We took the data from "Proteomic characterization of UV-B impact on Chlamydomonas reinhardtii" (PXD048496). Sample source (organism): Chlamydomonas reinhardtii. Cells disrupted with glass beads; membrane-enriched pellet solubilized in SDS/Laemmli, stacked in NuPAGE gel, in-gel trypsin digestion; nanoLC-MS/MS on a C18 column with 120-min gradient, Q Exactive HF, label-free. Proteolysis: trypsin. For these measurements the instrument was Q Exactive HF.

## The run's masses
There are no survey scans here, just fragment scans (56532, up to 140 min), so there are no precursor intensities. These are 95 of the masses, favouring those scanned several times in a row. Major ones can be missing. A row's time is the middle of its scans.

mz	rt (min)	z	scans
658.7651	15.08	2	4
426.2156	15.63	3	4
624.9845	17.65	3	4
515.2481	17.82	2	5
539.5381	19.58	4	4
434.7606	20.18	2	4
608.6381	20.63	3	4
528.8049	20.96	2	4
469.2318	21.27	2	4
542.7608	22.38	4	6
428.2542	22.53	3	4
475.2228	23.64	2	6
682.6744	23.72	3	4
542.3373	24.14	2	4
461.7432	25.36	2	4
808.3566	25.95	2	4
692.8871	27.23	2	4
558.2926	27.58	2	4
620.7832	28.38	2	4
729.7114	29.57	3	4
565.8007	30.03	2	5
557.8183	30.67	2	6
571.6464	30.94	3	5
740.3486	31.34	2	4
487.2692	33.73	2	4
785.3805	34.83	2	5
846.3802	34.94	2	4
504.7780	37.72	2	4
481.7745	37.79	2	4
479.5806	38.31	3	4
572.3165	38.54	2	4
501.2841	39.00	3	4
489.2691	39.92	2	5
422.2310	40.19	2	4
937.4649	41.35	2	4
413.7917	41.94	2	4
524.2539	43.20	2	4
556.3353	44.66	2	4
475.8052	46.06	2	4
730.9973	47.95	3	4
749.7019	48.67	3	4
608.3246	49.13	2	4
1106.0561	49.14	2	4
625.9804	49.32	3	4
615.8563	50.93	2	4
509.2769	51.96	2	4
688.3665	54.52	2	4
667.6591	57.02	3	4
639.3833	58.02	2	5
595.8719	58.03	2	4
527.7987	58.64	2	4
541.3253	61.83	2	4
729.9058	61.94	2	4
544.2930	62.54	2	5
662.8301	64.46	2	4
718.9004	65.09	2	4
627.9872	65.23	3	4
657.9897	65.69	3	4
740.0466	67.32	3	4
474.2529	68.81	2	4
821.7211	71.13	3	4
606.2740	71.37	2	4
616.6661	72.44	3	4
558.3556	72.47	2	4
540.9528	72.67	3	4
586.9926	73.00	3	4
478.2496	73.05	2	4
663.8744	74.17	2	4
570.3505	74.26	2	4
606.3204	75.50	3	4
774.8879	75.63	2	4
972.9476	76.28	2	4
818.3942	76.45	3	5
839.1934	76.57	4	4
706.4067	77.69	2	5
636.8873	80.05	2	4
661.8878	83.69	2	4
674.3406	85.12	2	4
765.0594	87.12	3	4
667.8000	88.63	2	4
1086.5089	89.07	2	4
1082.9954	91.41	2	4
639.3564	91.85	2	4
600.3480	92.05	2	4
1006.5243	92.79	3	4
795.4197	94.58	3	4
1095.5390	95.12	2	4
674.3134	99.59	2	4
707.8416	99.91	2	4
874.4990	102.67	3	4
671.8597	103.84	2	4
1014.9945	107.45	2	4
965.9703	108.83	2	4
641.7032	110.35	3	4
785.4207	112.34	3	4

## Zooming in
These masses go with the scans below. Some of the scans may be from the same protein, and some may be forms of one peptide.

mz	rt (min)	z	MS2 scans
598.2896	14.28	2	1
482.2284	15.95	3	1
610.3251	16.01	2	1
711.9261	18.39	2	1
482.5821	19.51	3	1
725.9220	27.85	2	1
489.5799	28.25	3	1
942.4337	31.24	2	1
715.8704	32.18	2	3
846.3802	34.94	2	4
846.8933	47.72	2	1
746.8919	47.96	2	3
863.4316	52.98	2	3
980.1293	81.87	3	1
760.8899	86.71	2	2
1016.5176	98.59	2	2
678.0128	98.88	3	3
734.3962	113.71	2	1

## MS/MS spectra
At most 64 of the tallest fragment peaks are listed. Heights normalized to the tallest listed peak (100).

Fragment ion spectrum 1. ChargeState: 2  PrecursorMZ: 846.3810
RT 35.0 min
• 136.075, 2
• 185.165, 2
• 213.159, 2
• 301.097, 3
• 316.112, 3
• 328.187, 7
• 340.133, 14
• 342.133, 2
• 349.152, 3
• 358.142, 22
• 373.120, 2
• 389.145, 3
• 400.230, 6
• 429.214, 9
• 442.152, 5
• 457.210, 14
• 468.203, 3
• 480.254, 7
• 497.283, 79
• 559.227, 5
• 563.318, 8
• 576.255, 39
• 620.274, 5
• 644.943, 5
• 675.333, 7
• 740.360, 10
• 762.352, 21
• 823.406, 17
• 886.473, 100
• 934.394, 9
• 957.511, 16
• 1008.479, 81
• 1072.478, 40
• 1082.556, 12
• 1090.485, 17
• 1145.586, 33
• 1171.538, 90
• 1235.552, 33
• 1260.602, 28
Fragment annotation: 400.230 (y4) | 497.283 (y5) | 740.360 (y7) | 1072.478 (y10) | 1235.552 (y11) | 358.142 (b3) | 457.210 (b4) | 620.274 (b5) | 480.254 (y5-NH3) | 823.406 (y8-CH4SO) | 1008.479 (y10-CH4SO) | 340.133 (b3-H2O) | 429.214 (a4) | 349.152 (internal-YGQ) | 136.075 (immonium Y)
Plausible peptides:
- C(+39.99)TLVYGQM(+15.99)NEPPGAR - low, 40%
Protein: ATP synthase subunit beta, mitochondrial (ATP2, P38482), if the peptide is right

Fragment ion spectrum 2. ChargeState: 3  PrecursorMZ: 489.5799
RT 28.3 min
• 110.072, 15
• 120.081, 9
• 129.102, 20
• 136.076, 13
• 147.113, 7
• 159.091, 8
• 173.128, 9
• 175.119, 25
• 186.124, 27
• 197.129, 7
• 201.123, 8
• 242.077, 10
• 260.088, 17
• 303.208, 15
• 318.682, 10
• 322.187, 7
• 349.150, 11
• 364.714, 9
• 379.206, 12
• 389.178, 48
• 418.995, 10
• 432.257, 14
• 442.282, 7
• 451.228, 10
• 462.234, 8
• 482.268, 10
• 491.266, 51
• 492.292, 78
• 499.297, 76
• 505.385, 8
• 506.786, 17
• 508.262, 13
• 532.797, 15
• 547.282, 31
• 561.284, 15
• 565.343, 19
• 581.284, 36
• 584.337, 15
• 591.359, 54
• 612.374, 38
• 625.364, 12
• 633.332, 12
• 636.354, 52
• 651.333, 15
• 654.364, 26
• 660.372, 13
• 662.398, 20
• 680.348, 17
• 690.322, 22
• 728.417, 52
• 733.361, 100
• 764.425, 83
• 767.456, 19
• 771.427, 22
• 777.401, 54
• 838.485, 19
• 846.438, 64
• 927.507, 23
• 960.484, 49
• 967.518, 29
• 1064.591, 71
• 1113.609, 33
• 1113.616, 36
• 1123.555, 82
Fragment annotation: 175.119 (y1) | 303.208 (y2) | 432.257 (y3) | 547.282 (y4) | 733.361 (y5) | 846.438 (y6) | 960.484 (y7) | 1123.555 (y8) | 197.129 (b2-H2O) | 136.076 (immonium Y) | 159.091 (immonium W)
Plausible peptides:
- LTEYNLWDEKR - very high, 99%
Protein: Chloroplast RNase J variant 1 (RNJ1, B2YFW5)

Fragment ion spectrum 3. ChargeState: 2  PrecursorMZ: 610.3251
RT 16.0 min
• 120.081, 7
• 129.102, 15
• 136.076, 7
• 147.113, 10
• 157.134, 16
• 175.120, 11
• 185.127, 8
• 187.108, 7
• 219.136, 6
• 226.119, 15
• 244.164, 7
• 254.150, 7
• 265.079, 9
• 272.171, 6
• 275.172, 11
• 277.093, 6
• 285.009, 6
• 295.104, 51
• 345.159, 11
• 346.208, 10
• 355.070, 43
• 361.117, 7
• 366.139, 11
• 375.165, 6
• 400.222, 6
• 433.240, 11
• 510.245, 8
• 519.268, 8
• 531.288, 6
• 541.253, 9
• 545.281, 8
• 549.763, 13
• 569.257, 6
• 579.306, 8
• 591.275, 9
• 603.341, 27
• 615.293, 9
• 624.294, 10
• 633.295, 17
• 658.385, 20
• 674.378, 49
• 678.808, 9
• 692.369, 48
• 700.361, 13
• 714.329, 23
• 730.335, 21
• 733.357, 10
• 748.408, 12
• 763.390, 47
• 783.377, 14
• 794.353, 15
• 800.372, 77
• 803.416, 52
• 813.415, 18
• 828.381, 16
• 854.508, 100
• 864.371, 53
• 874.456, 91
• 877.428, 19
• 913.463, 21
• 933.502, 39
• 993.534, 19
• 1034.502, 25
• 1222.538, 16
Fragment annotation: 147.113 (y1) | 275.172 (y3) | 346.208 (y4) | 658.385 (y8) | 854.508 (y10) | 295.104 (b2) | 366.139 (b3) | 633.295 (b6) | 803.416 (b8) | 874.456 (b9) | 129.102 (y1-H2O) | 400.222 (y5-NH3) | 277.093 (b2-H2O) | 615.293 (b6-H2O)
Plausible peptides:
- (+27.99)-EHAPVALGAAGAK - low, 60%
Protein: 3-isopropylmalate dehydratase (LEU1Sp, A8HYG8), if the peptide is right

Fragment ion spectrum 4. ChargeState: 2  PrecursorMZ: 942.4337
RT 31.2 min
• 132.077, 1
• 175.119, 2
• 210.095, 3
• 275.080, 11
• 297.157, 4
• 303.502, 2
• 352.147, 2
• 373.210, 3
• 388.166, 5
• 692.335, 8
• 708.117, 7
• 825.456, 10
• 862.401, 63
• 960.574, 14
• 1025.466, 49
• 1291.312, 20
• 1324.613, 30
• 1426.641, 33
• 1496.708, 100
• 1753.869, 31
Fragment annotation: 175.119 (y1) | 862.401 (y7) | 1025.466 (y8) | 1324.613 (y11) | 1496.708 (y13) | 275.080 (b2) | 388.166 (b3)
Plausible peptides:
- NC(+57.02)IATGELYPC(+57.02)ETTVR - high, 90%
Protein: 3-isopropylmalate dehydratase (LEU1Sp, A8HYG8)

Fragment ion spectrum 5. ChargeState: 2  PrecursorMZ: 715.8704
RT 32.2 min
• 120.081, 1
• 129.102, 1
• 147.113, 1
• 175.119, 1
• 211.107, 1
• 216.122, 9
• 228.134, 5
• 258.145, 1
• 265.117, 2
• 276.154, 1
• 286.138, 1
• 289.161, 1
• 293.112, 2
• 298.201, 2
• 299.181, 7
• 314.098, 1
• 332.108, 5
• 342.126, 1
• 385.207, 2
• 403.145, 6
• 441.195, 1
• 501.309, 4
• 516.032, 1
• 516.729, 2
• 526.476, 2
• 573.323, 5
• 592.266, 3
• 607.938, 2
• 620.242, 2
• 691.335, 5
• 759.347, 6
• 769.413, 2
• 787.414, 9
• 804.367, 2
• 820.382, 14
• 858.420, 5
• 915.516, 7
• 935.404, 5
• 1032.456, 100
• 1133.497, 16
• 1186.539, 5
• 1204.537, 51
Fragment annotation: 147.113 (y1) | 276.154 (y2) | 573.323 (y5) | 787.414 (y7) | 915.516 (y8) | 332.108 (b3) | 403.145 (b4) | 759.347 (b7) | 858.420 (b8) | 129.102 (y1-H2O) | 258.145 (y2-H2O) | 769.413 (y7-H2O) | 385.207 (y7-H2O^2) | 314.098 (b3-H2O)
Plausible peptides:
- (+27.99)-SSEALKDVPSLEK - high, 85%
Protein: ATP synthase subunit beta, mitochondrial (ATP2, P38482)

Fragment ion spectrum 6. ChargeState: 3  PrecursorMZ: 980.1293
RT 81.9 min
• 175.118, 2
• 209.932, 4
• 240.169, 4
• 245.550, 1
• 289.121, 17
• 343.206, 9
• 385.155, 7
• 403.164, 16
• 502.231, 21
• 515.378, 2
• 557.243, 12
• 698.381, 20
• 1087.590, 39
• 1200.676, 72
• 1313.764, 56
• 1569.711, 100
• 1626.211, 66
Fragment annotation: 175.118 (y1) | 289.121 (b2) | 403.164 (b3) | 502.231 (b4) | 385.155 (b3-H2O)
Plausible peptides:
- (+27.99)-IM(+15.99)NVIGEPVDEQGPIEC(+57.02)SEVWSIHR - low, 40%
Protein: ATP synthase subunit beta, mitochondrial (ATP2, P38482), if the peptide is right

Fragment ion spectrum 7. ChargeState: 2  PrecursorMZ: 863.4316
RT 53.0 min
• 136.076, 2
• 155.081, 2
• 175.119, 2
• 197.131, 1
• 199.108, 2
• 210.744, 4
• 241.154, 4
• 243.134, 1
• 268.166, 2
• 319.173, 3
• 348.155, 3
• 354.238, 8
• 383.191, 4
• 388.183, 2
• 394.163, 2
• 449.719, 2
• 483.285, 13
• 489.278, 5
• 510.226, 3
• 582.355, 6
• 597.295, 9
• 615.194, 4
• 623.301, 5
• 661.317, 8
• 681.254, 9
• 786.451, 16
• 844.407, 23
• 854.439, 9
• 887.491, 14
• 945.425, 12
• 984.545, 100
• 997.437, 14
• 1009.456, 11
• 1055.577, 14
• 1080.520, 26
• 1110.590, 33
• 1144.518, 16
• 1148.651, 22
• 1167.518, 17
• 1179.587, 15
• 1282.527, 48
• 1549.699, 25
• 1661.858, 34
Fragment annotation: 175.119 (y1) | 489.278 (y4) | 661.317 (y6) | 945.425 (y8) | 1144.518 (y10) | 241.154 (b2) | 354.238 (b3) | 483.285 (b4) | 582.355 (b5) | 1080.520 (y10-CH4SO) | 1179.587 (y11-CH4SO) | 854.439 (precursor-H2O^2)
Plausible peptides:
- (+27.99)-LVLEVAQHM(+15.99)GDNTVR - low, 40%
Protein: ATP synthase subunit beta, mitochondrial (ATP2, P38482), if the peptide is right

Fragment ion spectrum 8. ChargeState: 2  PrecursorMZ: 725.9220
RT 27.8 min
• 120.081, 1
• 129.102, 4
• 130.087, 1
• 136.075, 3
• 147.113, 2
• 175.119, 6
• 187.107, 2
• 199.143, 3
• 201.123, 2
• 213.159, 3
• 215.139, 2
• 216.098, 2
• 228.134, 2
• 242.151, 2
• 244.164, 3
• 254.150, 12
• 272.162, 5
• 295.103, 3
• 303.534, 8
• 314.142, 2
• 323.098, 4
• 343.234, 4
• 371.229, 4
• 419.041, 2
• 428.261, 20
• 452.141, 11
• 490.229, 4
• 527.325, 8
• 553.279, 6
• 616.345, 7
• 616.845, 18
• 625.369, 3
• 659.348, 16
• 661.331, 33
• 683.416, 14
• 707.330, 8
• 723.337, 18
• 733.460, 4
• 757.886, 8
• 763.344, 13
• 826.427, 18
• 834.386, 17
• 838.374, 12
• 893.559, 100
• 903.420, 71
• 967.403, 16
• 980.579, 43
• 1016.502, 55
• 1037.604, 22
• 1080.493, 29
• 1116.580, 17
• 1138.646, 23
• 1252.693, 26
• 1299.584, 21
Fragment annotation: 175.119 (y1) | 428.261 (y4) | 527.325 (y5) | 683.416 (y6) | 893.559 (y8) | 980.579 (y9) | 1037.604 (y10) | 1138.646 (y11) | 1252.693 (y12) | 199.143 (b2) | 254.150 (internal-PVG)
Plausible peptides:
- VVNTGSPIK(+27.99)VPVGR - high, 90%
Protein: ATP synthase subunit beta, mitochondrial (ATP2, P38482)

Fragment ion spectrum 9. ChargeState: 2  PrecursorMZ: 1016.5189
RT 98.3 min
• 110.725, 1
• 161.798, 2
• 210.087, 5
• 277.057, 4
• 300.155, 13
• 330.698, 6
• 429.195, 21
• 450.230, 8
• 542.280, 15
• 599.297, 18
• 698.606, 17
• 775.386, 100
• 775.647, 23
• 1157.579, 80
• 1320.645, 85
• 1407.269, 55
Fragment annotation: 450.230 (y4) | 775.386 (y7) | 1157.579 (y11) | 1320.645 (y12) | 300.155 (b3) | 429.195 (b4) | 542.280 (b5) | 599.297 (b6)
Plausible peptides:
- (+27.99)-SIAELGIYPAVDPLDSTSR - low, 40%
Protein: ATP synthase subunit beta, mitochondrial (ATP2, P38482), if the peptide is right

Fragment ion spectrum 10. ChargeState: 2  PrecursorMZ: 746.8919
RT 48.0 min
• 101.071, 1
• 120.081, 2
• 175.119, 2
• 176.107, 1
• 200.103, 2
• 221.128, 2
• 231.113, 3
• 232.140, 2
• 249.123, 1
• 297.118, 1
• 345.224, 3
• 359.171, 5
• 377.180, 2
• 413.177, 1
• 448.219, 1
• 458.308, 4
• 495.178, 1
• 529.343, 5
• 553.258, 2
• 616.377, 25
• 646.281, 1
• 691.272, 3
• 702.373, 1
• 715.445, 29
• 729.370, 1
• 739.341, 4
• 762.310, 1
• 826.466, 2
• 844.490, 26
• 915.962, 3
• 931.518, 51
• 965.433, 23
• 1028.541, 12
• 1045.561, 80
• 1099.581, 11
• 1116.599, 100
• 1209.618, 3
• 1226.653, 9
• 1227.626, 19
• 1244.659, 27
Fragment annotation: 175.119 (y1) | 232.140 (y2) | 345.224 (y3) | 458.308 (y4) | 529.343 (y5) | 616.377 (y6) | 715.445 (y7) | 844.490 (y8) | 931.518 (y9) | 1045.561 (y10) | 1116.599 (y11) | 1244.659 (y12) | 249.123 (b2) | 377.180 (b3) | 448.219 (b4) | 1028.541 (y10-NH3) | 1099.581 (y11-NH3) | 1226.653 (y12-H2O) | 1227.626 (y12-NH3) | 231.113 (b2-H2O) | 359.171 (b3-H2O) | 221.128 (a2) | 101.071 (immonium Q) | 120.081 (immonium F)
Plausible peptides:
- FTQANSEVSALLGR - very high, 99%
Protein: ATP synthase subunit beta, mitochondrial (ATP2, P38482)
Likely co-fragmented peptide: AGALNVPEWYDAGK [z=2] - 200.103 (b3) | 553.258 (y5) | 739.341 (y6) | 965.433 (y8)

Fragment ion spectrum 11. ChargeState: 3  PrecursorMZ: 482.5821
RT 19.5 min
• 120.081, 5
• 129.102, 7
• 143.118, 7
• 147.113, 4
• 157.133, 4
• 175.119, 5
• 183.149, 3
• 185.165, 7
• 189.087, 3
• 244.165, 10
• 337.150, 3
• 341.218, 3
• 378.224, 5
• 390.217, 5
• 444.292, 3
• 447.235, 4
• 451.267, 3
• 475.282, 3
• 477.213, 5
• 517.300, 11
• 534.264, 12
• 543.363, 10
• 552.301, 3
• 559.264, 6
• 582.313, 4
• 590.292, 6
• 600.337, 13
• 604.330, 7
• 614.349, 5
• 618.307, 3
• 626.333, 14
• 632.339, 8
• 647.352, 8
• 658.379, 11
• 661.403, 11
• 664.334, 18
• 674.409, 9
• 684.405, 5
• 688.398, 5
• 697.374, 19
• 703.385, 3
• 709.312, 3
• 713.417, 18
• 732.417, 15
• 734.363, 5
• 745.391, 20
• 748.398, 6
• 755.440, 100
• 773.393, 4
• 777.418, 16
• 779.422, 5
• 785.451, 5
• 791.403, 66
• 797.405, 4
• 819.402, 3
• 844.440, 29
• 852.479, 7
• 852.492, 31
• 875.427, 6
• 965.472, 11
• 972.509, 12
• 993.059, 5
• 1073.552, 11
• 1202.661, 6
Fragment annotation: 175.119 (y1) | 626.333 (y5) | 697.374 (y6) | 844.440 (y7) | 972.509 (y8) | 1073.552 (y9) | 185.165 (a2) | 120.081 (immonium F)
Plausible peptides:
- VIC(+57.02)TQFASNLHR - very high, 99%
Protein: Chloroplast RNase J variant 1 (RNJ1, B2YFW5)

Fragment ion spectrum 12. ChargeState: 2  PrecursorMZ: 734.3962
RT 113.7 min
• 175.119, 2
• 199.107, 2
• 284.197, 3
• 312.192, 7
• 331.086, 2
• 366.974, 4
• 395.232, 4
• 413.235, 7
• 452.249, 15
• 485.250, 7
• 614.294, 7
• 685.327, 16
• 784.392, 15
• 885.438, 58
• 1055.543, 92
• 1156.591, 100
Fragment annotation: 175.119 (y1) | 485.250 (y3) | 614.294 (y4) | 685.327 (y5) | 784.392 (y6) | 885.438 (y7) | 1055.543 (y9) | 1156.591 (y10) | 199.107 (b2) | 312.192 (b3) | 413.235 (b4) | 395.232 (b4-H2O) | 452.249 (b5-H2O) | 284.197 (a3)
Plausible peptides:
- (+27.99)-VALTGLTVAEYFR - high, 90%
Protein: ATP synthase subunit beta, mitochondrial (ATP2, P38482)

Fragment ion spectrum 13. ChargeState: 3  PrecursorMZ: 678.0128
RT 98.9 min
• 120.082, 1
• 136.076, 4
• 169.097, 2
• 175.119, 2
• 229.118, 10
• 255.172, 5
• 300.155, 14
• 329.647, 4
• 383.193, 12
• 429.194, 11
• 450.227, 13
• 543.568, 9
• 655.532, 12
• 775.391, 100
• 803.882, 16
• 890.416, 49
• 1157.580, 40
Fragment annotation: 175.119 (y1) | 450.227 (y4) | 775.391 (y7) | 890.416 (y8) | 1157.580 (y11) | 229.118 (b2) | 300.155 (b3) | 429.194 (b4) | 169.097 (internal-PA) | 383.193 (internal-PAVD) | 136.076 (immonium Y)
Plausible peptides:
- (+27.99)-SIAELGIYPAVDPLDSTSR - very low, 35%
Protein: ATP synthase subunit beta, mitochondrial (ATP2, P38482), if the peptide is right

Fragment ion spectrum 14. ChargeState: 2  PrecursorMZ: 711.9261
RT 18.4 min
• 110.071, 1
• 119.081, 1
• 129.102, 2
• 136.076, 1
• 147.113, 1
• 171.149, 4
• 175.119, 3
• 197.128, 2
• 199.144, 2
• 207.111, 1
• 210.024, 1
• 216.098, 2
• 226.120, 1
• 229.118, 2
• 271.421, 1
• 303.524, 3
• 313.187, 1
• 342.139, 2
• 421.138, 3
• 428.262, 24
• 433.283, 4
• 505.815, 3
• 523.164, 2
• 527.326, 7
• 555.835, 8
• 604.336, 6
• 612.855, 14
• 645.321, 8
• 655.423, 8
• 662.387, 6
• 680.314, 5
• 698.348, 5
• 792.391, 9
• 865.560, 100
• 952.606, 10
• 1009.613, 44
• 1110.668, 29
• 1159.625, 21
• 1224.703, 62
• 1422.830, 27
Relative to scan 8, this peptide measures about 27.99 Da lighter. The peaks in common include that scan's b2, y1, y4 and y5. Shifted by that mass: scan 8's y6 to 655.423, y8 to 865.560, y10 to 1009.613, y11 to 1110.668, y12 to 1224.703.
Fragment annotation: 175.119 (y1) | 428.262 (y4) | 527.326 (y5) | 655.423 (y6) | 865.560 (y8) | 433.283 (y8^2) | 1009.613 (y10) | 1110.668 (y11) | 555.835 (y11^2) | 1224.703 (y12) | 612.855 (y12^2) | 662.387 (y13^2) | 199.144 (b2) | 313.187 (b3) | 604.336 (y12-NH3^2) | 171.149 (a2) | 197.128 (internal-VP) | 216.098 (internal-NT)
Plausible peptides:
- VVNTGSPIKVPVGR - very high, 99%
Protein: ATP synthase subunit beta, mitochondrial (ATP2, P38482)

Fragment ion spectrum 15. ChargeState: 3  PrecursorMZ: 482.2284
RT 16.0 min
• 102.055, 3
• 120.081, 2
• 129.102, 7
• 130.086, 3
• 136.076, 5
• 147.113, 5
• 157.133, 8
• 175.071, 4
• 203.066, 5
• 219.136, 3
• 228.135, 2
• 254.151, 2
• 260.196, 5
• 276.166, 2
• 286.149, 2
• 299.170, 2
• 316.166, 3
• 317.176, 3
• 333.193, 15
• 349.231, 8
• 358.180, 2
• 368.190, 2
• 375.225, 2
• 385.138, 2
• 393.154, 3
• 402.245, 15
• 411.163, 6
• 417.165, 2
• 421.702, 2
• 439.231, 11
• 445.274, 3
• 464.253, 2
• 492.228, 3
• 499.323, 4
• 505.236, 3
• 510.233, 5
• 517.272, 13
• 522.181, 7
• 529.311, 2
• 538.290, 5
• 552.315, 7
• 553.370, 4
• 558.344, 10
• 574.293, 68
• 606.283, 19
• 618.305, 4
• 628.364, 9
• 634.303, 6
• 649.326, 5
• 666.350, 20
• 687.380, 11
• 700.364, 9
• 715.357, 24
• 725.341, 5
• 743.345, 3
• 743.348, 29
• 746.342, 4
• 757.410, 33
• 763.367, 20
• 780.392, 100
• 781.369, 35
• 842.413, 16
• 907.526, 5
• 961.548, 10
Fragment annotation: 147.113 (y1) | 333.193 (y2) | 505.236 (y4) | 606.283 (y5) | 743.348 (y6) | 842.413 (y7) | 203.066 (b2) | 129.102 (y1-H2O) | 130.086 (y1-NH3) | 316.166 (y2-NH3) | 725.341 (y6-H2O) | 175.071 (a2) | 102.055 (immonium E)
Plausible peptides:
- SDEGTIVHTGDWK - very high, 99%
Protein: Chloroplast RNase J variant 1 (RNJ1, B2YFW5)
Likely co-fragmented peptide: KLVSAEEIGDVQR [z=3] - 402.245 (y3) | 499.323 (b5) | 517.272 (y4) | 574.293 (y5) | 628.364 (b6) | 687.380 (y6) | 757.410 (b7)

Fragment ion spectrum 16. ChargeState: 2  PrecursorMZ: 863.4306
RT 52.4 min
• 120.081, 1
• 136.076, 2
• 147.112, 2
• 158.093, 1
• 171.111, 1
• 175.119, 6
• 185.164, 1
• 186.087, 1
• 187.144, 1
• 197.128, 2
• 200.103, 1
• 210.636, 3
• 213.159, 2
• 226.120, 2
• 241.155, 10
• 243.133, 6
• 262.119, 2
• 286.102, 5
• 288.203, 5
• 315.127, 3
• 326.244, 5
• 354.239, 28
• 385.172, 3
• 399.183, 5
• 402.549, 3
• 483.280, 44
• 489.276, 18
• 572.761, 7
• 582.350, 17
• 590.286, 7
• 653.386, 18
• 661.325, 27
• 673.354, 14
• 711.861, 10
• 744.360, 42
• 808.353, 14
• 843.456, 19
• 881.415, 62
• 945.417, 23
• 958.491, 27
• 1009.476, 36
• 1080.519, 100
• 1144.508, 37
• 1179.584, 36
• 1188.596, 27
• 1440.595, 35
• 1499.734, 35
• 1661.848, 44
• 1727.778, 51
Fragment annotation: 175.119 (y1) | 489.276 (y4) | 661.325 (y6) | 808.353 (y7) | 945.417 (y8) | 1144.508 (y10) | 572.761 (y10^2) | 241.155 (b2) | 354.239 (b3) | 483.280 (b4) | 582.350 (b5) | 653.386 (b6) | 158.093 (y1-NH3) | 744.360 (y7-CH4SO) | 881.415 (y8-CH4SO) | 1009.476 (y9-CH4SO) | 1080.519 (y10-CH4SO) | 1179.584 (y11-CH4SO) | 213.159 (a2) | 326.244 (a3)
Plausible peptides:
- (+27.99)-LVLEVAQHM(+15.99)GDNTVR - high, 90%
Protein: ATP synthase subunit beta, mitochondrial (ATP2, P38482)

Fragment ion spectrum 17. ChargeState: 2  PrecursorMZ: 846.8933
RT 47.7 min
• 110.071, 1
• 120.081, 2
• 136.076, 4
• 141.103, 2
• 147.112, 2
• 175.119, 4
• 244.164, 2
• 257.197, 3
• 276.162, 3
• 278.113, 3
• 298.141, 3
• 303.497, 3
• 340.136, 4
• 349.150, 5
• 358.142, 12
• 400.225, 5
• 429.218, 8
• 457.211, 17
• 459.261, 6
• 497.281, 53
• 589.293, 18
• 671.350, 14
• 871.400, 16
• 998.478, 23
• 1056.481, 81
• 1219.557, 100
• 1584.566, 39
Fragment annotation: 175.119 (y1) | 400.225 (y4) | 497.281 (y5) | 871.400 (y8) | 1056.481 (y10) | 1219.557 (y11) | 349.150 (internal-YGQ) | 136.076 (immonium Y)
Plausible peptides:
- C(+57.02)TLVYGQMNEPPGAR - high, 90%
Protein: ATP synthase subunit beta, mitochondrial (ATP2, P38482)

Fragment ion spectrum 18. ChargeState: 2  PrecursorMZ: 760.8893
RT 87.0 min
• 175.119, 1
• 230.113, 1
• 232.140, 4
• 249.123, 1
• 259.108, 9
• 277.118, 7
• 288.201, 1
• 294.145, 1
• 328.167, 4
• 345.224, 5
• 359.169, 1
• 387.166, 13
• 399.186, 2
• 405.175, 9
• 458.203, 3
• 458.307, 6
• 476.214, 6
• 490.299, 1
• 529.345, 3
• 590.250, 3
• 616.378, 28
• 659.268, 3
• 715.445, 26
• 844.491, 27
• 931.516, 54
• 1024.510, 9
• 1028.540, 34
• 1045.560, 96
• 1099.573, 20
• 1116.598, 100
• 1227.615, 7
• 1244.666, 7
Compared with scan 10, this peptide measures about 27.99 Da heavier. Shared peaks include that scan's y5, y6, y7, y8, y9, y10, y11 and y12. Shifted by that mass: that scan's b2 to 277.118, b3 to 405.175, b4 to 476.214.
Fragment annotation: 175.119 (y1) | 232.140 (y2) | 345.224 (y3) | 458.307 (y4) | 529.345 (y5) | 616.378 (y6) | 715.445 (y7) | 844.491 (y8) | 931.516 (y9) | 1045.560 (y10) | 1116.598 (y11) | 1244.666 (y12) | 277.118 (b2) | 405.175 (b3) | 476.214 (b4) | 590.250 (b5) | 1028.540 (y10-NH3) | 1099.573 (y11-NH3) | 259.108 (b2-H2O) | 387.166 (b3-H2O) | 458.203 (b4-H2O) | 249.123 (a2) | 230.113 (internal-TQ)
Plausible peptides:
- (+27.99)-FTQANSEVSALLGR - moderate, 75%
- FT(+27.99)QANSEVSALLGR - very low, 10%
Protein: ATP synthase subunit beta, mitochondrial (ATP2, P38482)

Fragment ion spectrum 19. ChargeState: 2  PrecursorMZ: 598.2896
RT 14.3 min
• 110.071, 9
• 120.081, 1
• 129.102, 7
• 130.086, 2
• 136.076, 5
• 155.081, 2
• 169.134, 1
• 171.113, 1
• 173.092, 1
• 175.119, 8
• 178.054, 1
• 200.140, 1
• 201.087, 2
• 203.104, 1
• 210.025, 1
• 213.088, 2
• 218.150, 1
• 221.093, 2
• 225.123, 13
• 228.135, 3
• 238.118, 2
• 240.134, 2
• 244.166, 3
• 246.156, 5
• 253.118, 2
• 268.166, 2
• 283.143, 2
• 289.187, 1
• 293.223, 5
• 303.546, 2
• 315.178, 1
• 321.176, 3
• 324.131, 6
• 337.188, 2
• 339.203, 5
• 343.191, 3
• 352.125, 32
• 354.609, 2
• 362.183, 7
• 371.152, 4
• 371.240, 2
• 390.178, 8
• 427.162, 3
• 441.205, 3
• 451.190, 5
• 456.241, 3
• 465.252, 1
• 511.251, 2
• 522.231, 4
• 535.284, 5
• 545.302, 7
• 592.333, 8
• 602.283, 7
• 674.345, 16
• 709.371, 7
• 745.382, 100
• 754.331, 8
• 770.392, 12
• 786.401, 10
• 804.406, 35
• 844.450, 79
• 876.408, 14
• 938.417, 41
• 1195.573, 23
Fragment annotation: 175.119 (y1) | 246.156 (y2) | 545.302 (y5) | 674.345 (y6) | 745.382 (y7) | 844.450 (y8) | 352.125 (b3) | 451.190 (b4) | 522.231 (b5) | 324.131 (a3) | 1195.573 (precursor) | 171.113 (internal-VA) | 173.092 (internal-AE-CO) | 201.087 (internal-AE) | 110.071 (immonium H)
Plausible peptides:
- (+27.99)-DAHVAEVAEAR - moderate, 80%
Protein: Chloroplast RNase J variant 1 (RNJ1, B2YFW5), if the peptide is right

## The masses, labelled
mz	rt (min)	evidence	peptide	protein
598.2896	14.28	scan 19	(+27.99)-DAHVAEVAEAR (uncertain)	RNJ1, if the peptide is right
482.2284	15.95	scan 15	SDEGTIVHTGDWK	RNJ1
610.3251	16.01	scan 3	(+27.99)-EHAPVALGAAGAK (uncertain)	LEU1Sp, if the peptide is right
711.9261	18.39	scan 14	VVNTGSPIKVPVGR	ATP2
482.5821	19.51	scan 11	VIC(+57.02)TQFASNLHR	RNJ1
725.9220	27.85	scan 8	VVNTGSPIK(+27.99)VPVGR	ATP2
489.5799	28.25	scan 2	LTEYNLWDEKR	RNJ1
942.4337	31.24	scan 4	NC(+57.02)IATGELYPC(+57.02)ETTVR	LEU1Sp
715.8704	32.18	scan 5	(+27.99)-SSEALKDVPSLEK	ATP2
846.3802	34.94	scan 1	C(+39.99)TLVYGQM(+15.99)NEPPGAR (only a guess)	ATP2, if the peptide is right
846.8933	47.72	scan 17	C(+57.02)TLVYGQMNEPPGAR	ATP2
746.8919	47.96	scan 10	FTQANSEVSALLGR	ATP2
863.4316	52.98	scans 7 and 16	(+27.99)-LVLEVAQHM(+15.99)GDNTVR	ATP2
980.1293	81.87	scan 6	(+27.99)-IM(+15.99)NVIGEPVDEQGPIEC(+57.02)SEVWSIHR (only a guess)	ATP2, if the peptide is right
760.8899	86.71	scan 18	(+27.99)-FTQANSEVSALLGR (site uncertain)	ATP2
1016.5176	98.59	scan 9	(+27.99)-SIAELGIYPAVDPLDSTSR (only a guess)	ATP2, if the peptide is right
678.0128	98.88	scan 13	(+27.99)-SIAELGIYPAVDPLDSTSR (only a guess)	ATP2, if the peptide is right
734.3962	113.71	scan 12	(+27.99)-VALTGLTVAEYFR	ATP2

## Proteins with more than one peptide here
- Scans 2, 11 and 15: 3 peptides of Chloroplast RNase J variant 1 (RNJ1, B2YFW5). These scans cover residues 220-230, 266-278 and 341-352 of its 920 residues. Scan 19 may belong here too.
- Scans 5, 8, 10, 12, 14, 16, 17 and 18: 6 peptides of ATP synthase subunit beta, mitochondrial (ATP2, P38482). These scans cover residues 72-86, 102-115, 244-258, 261-273, 290-303 and 518-530 of its 574 residues. Scans 1, 6, 7, 9 and 13 may belong here too.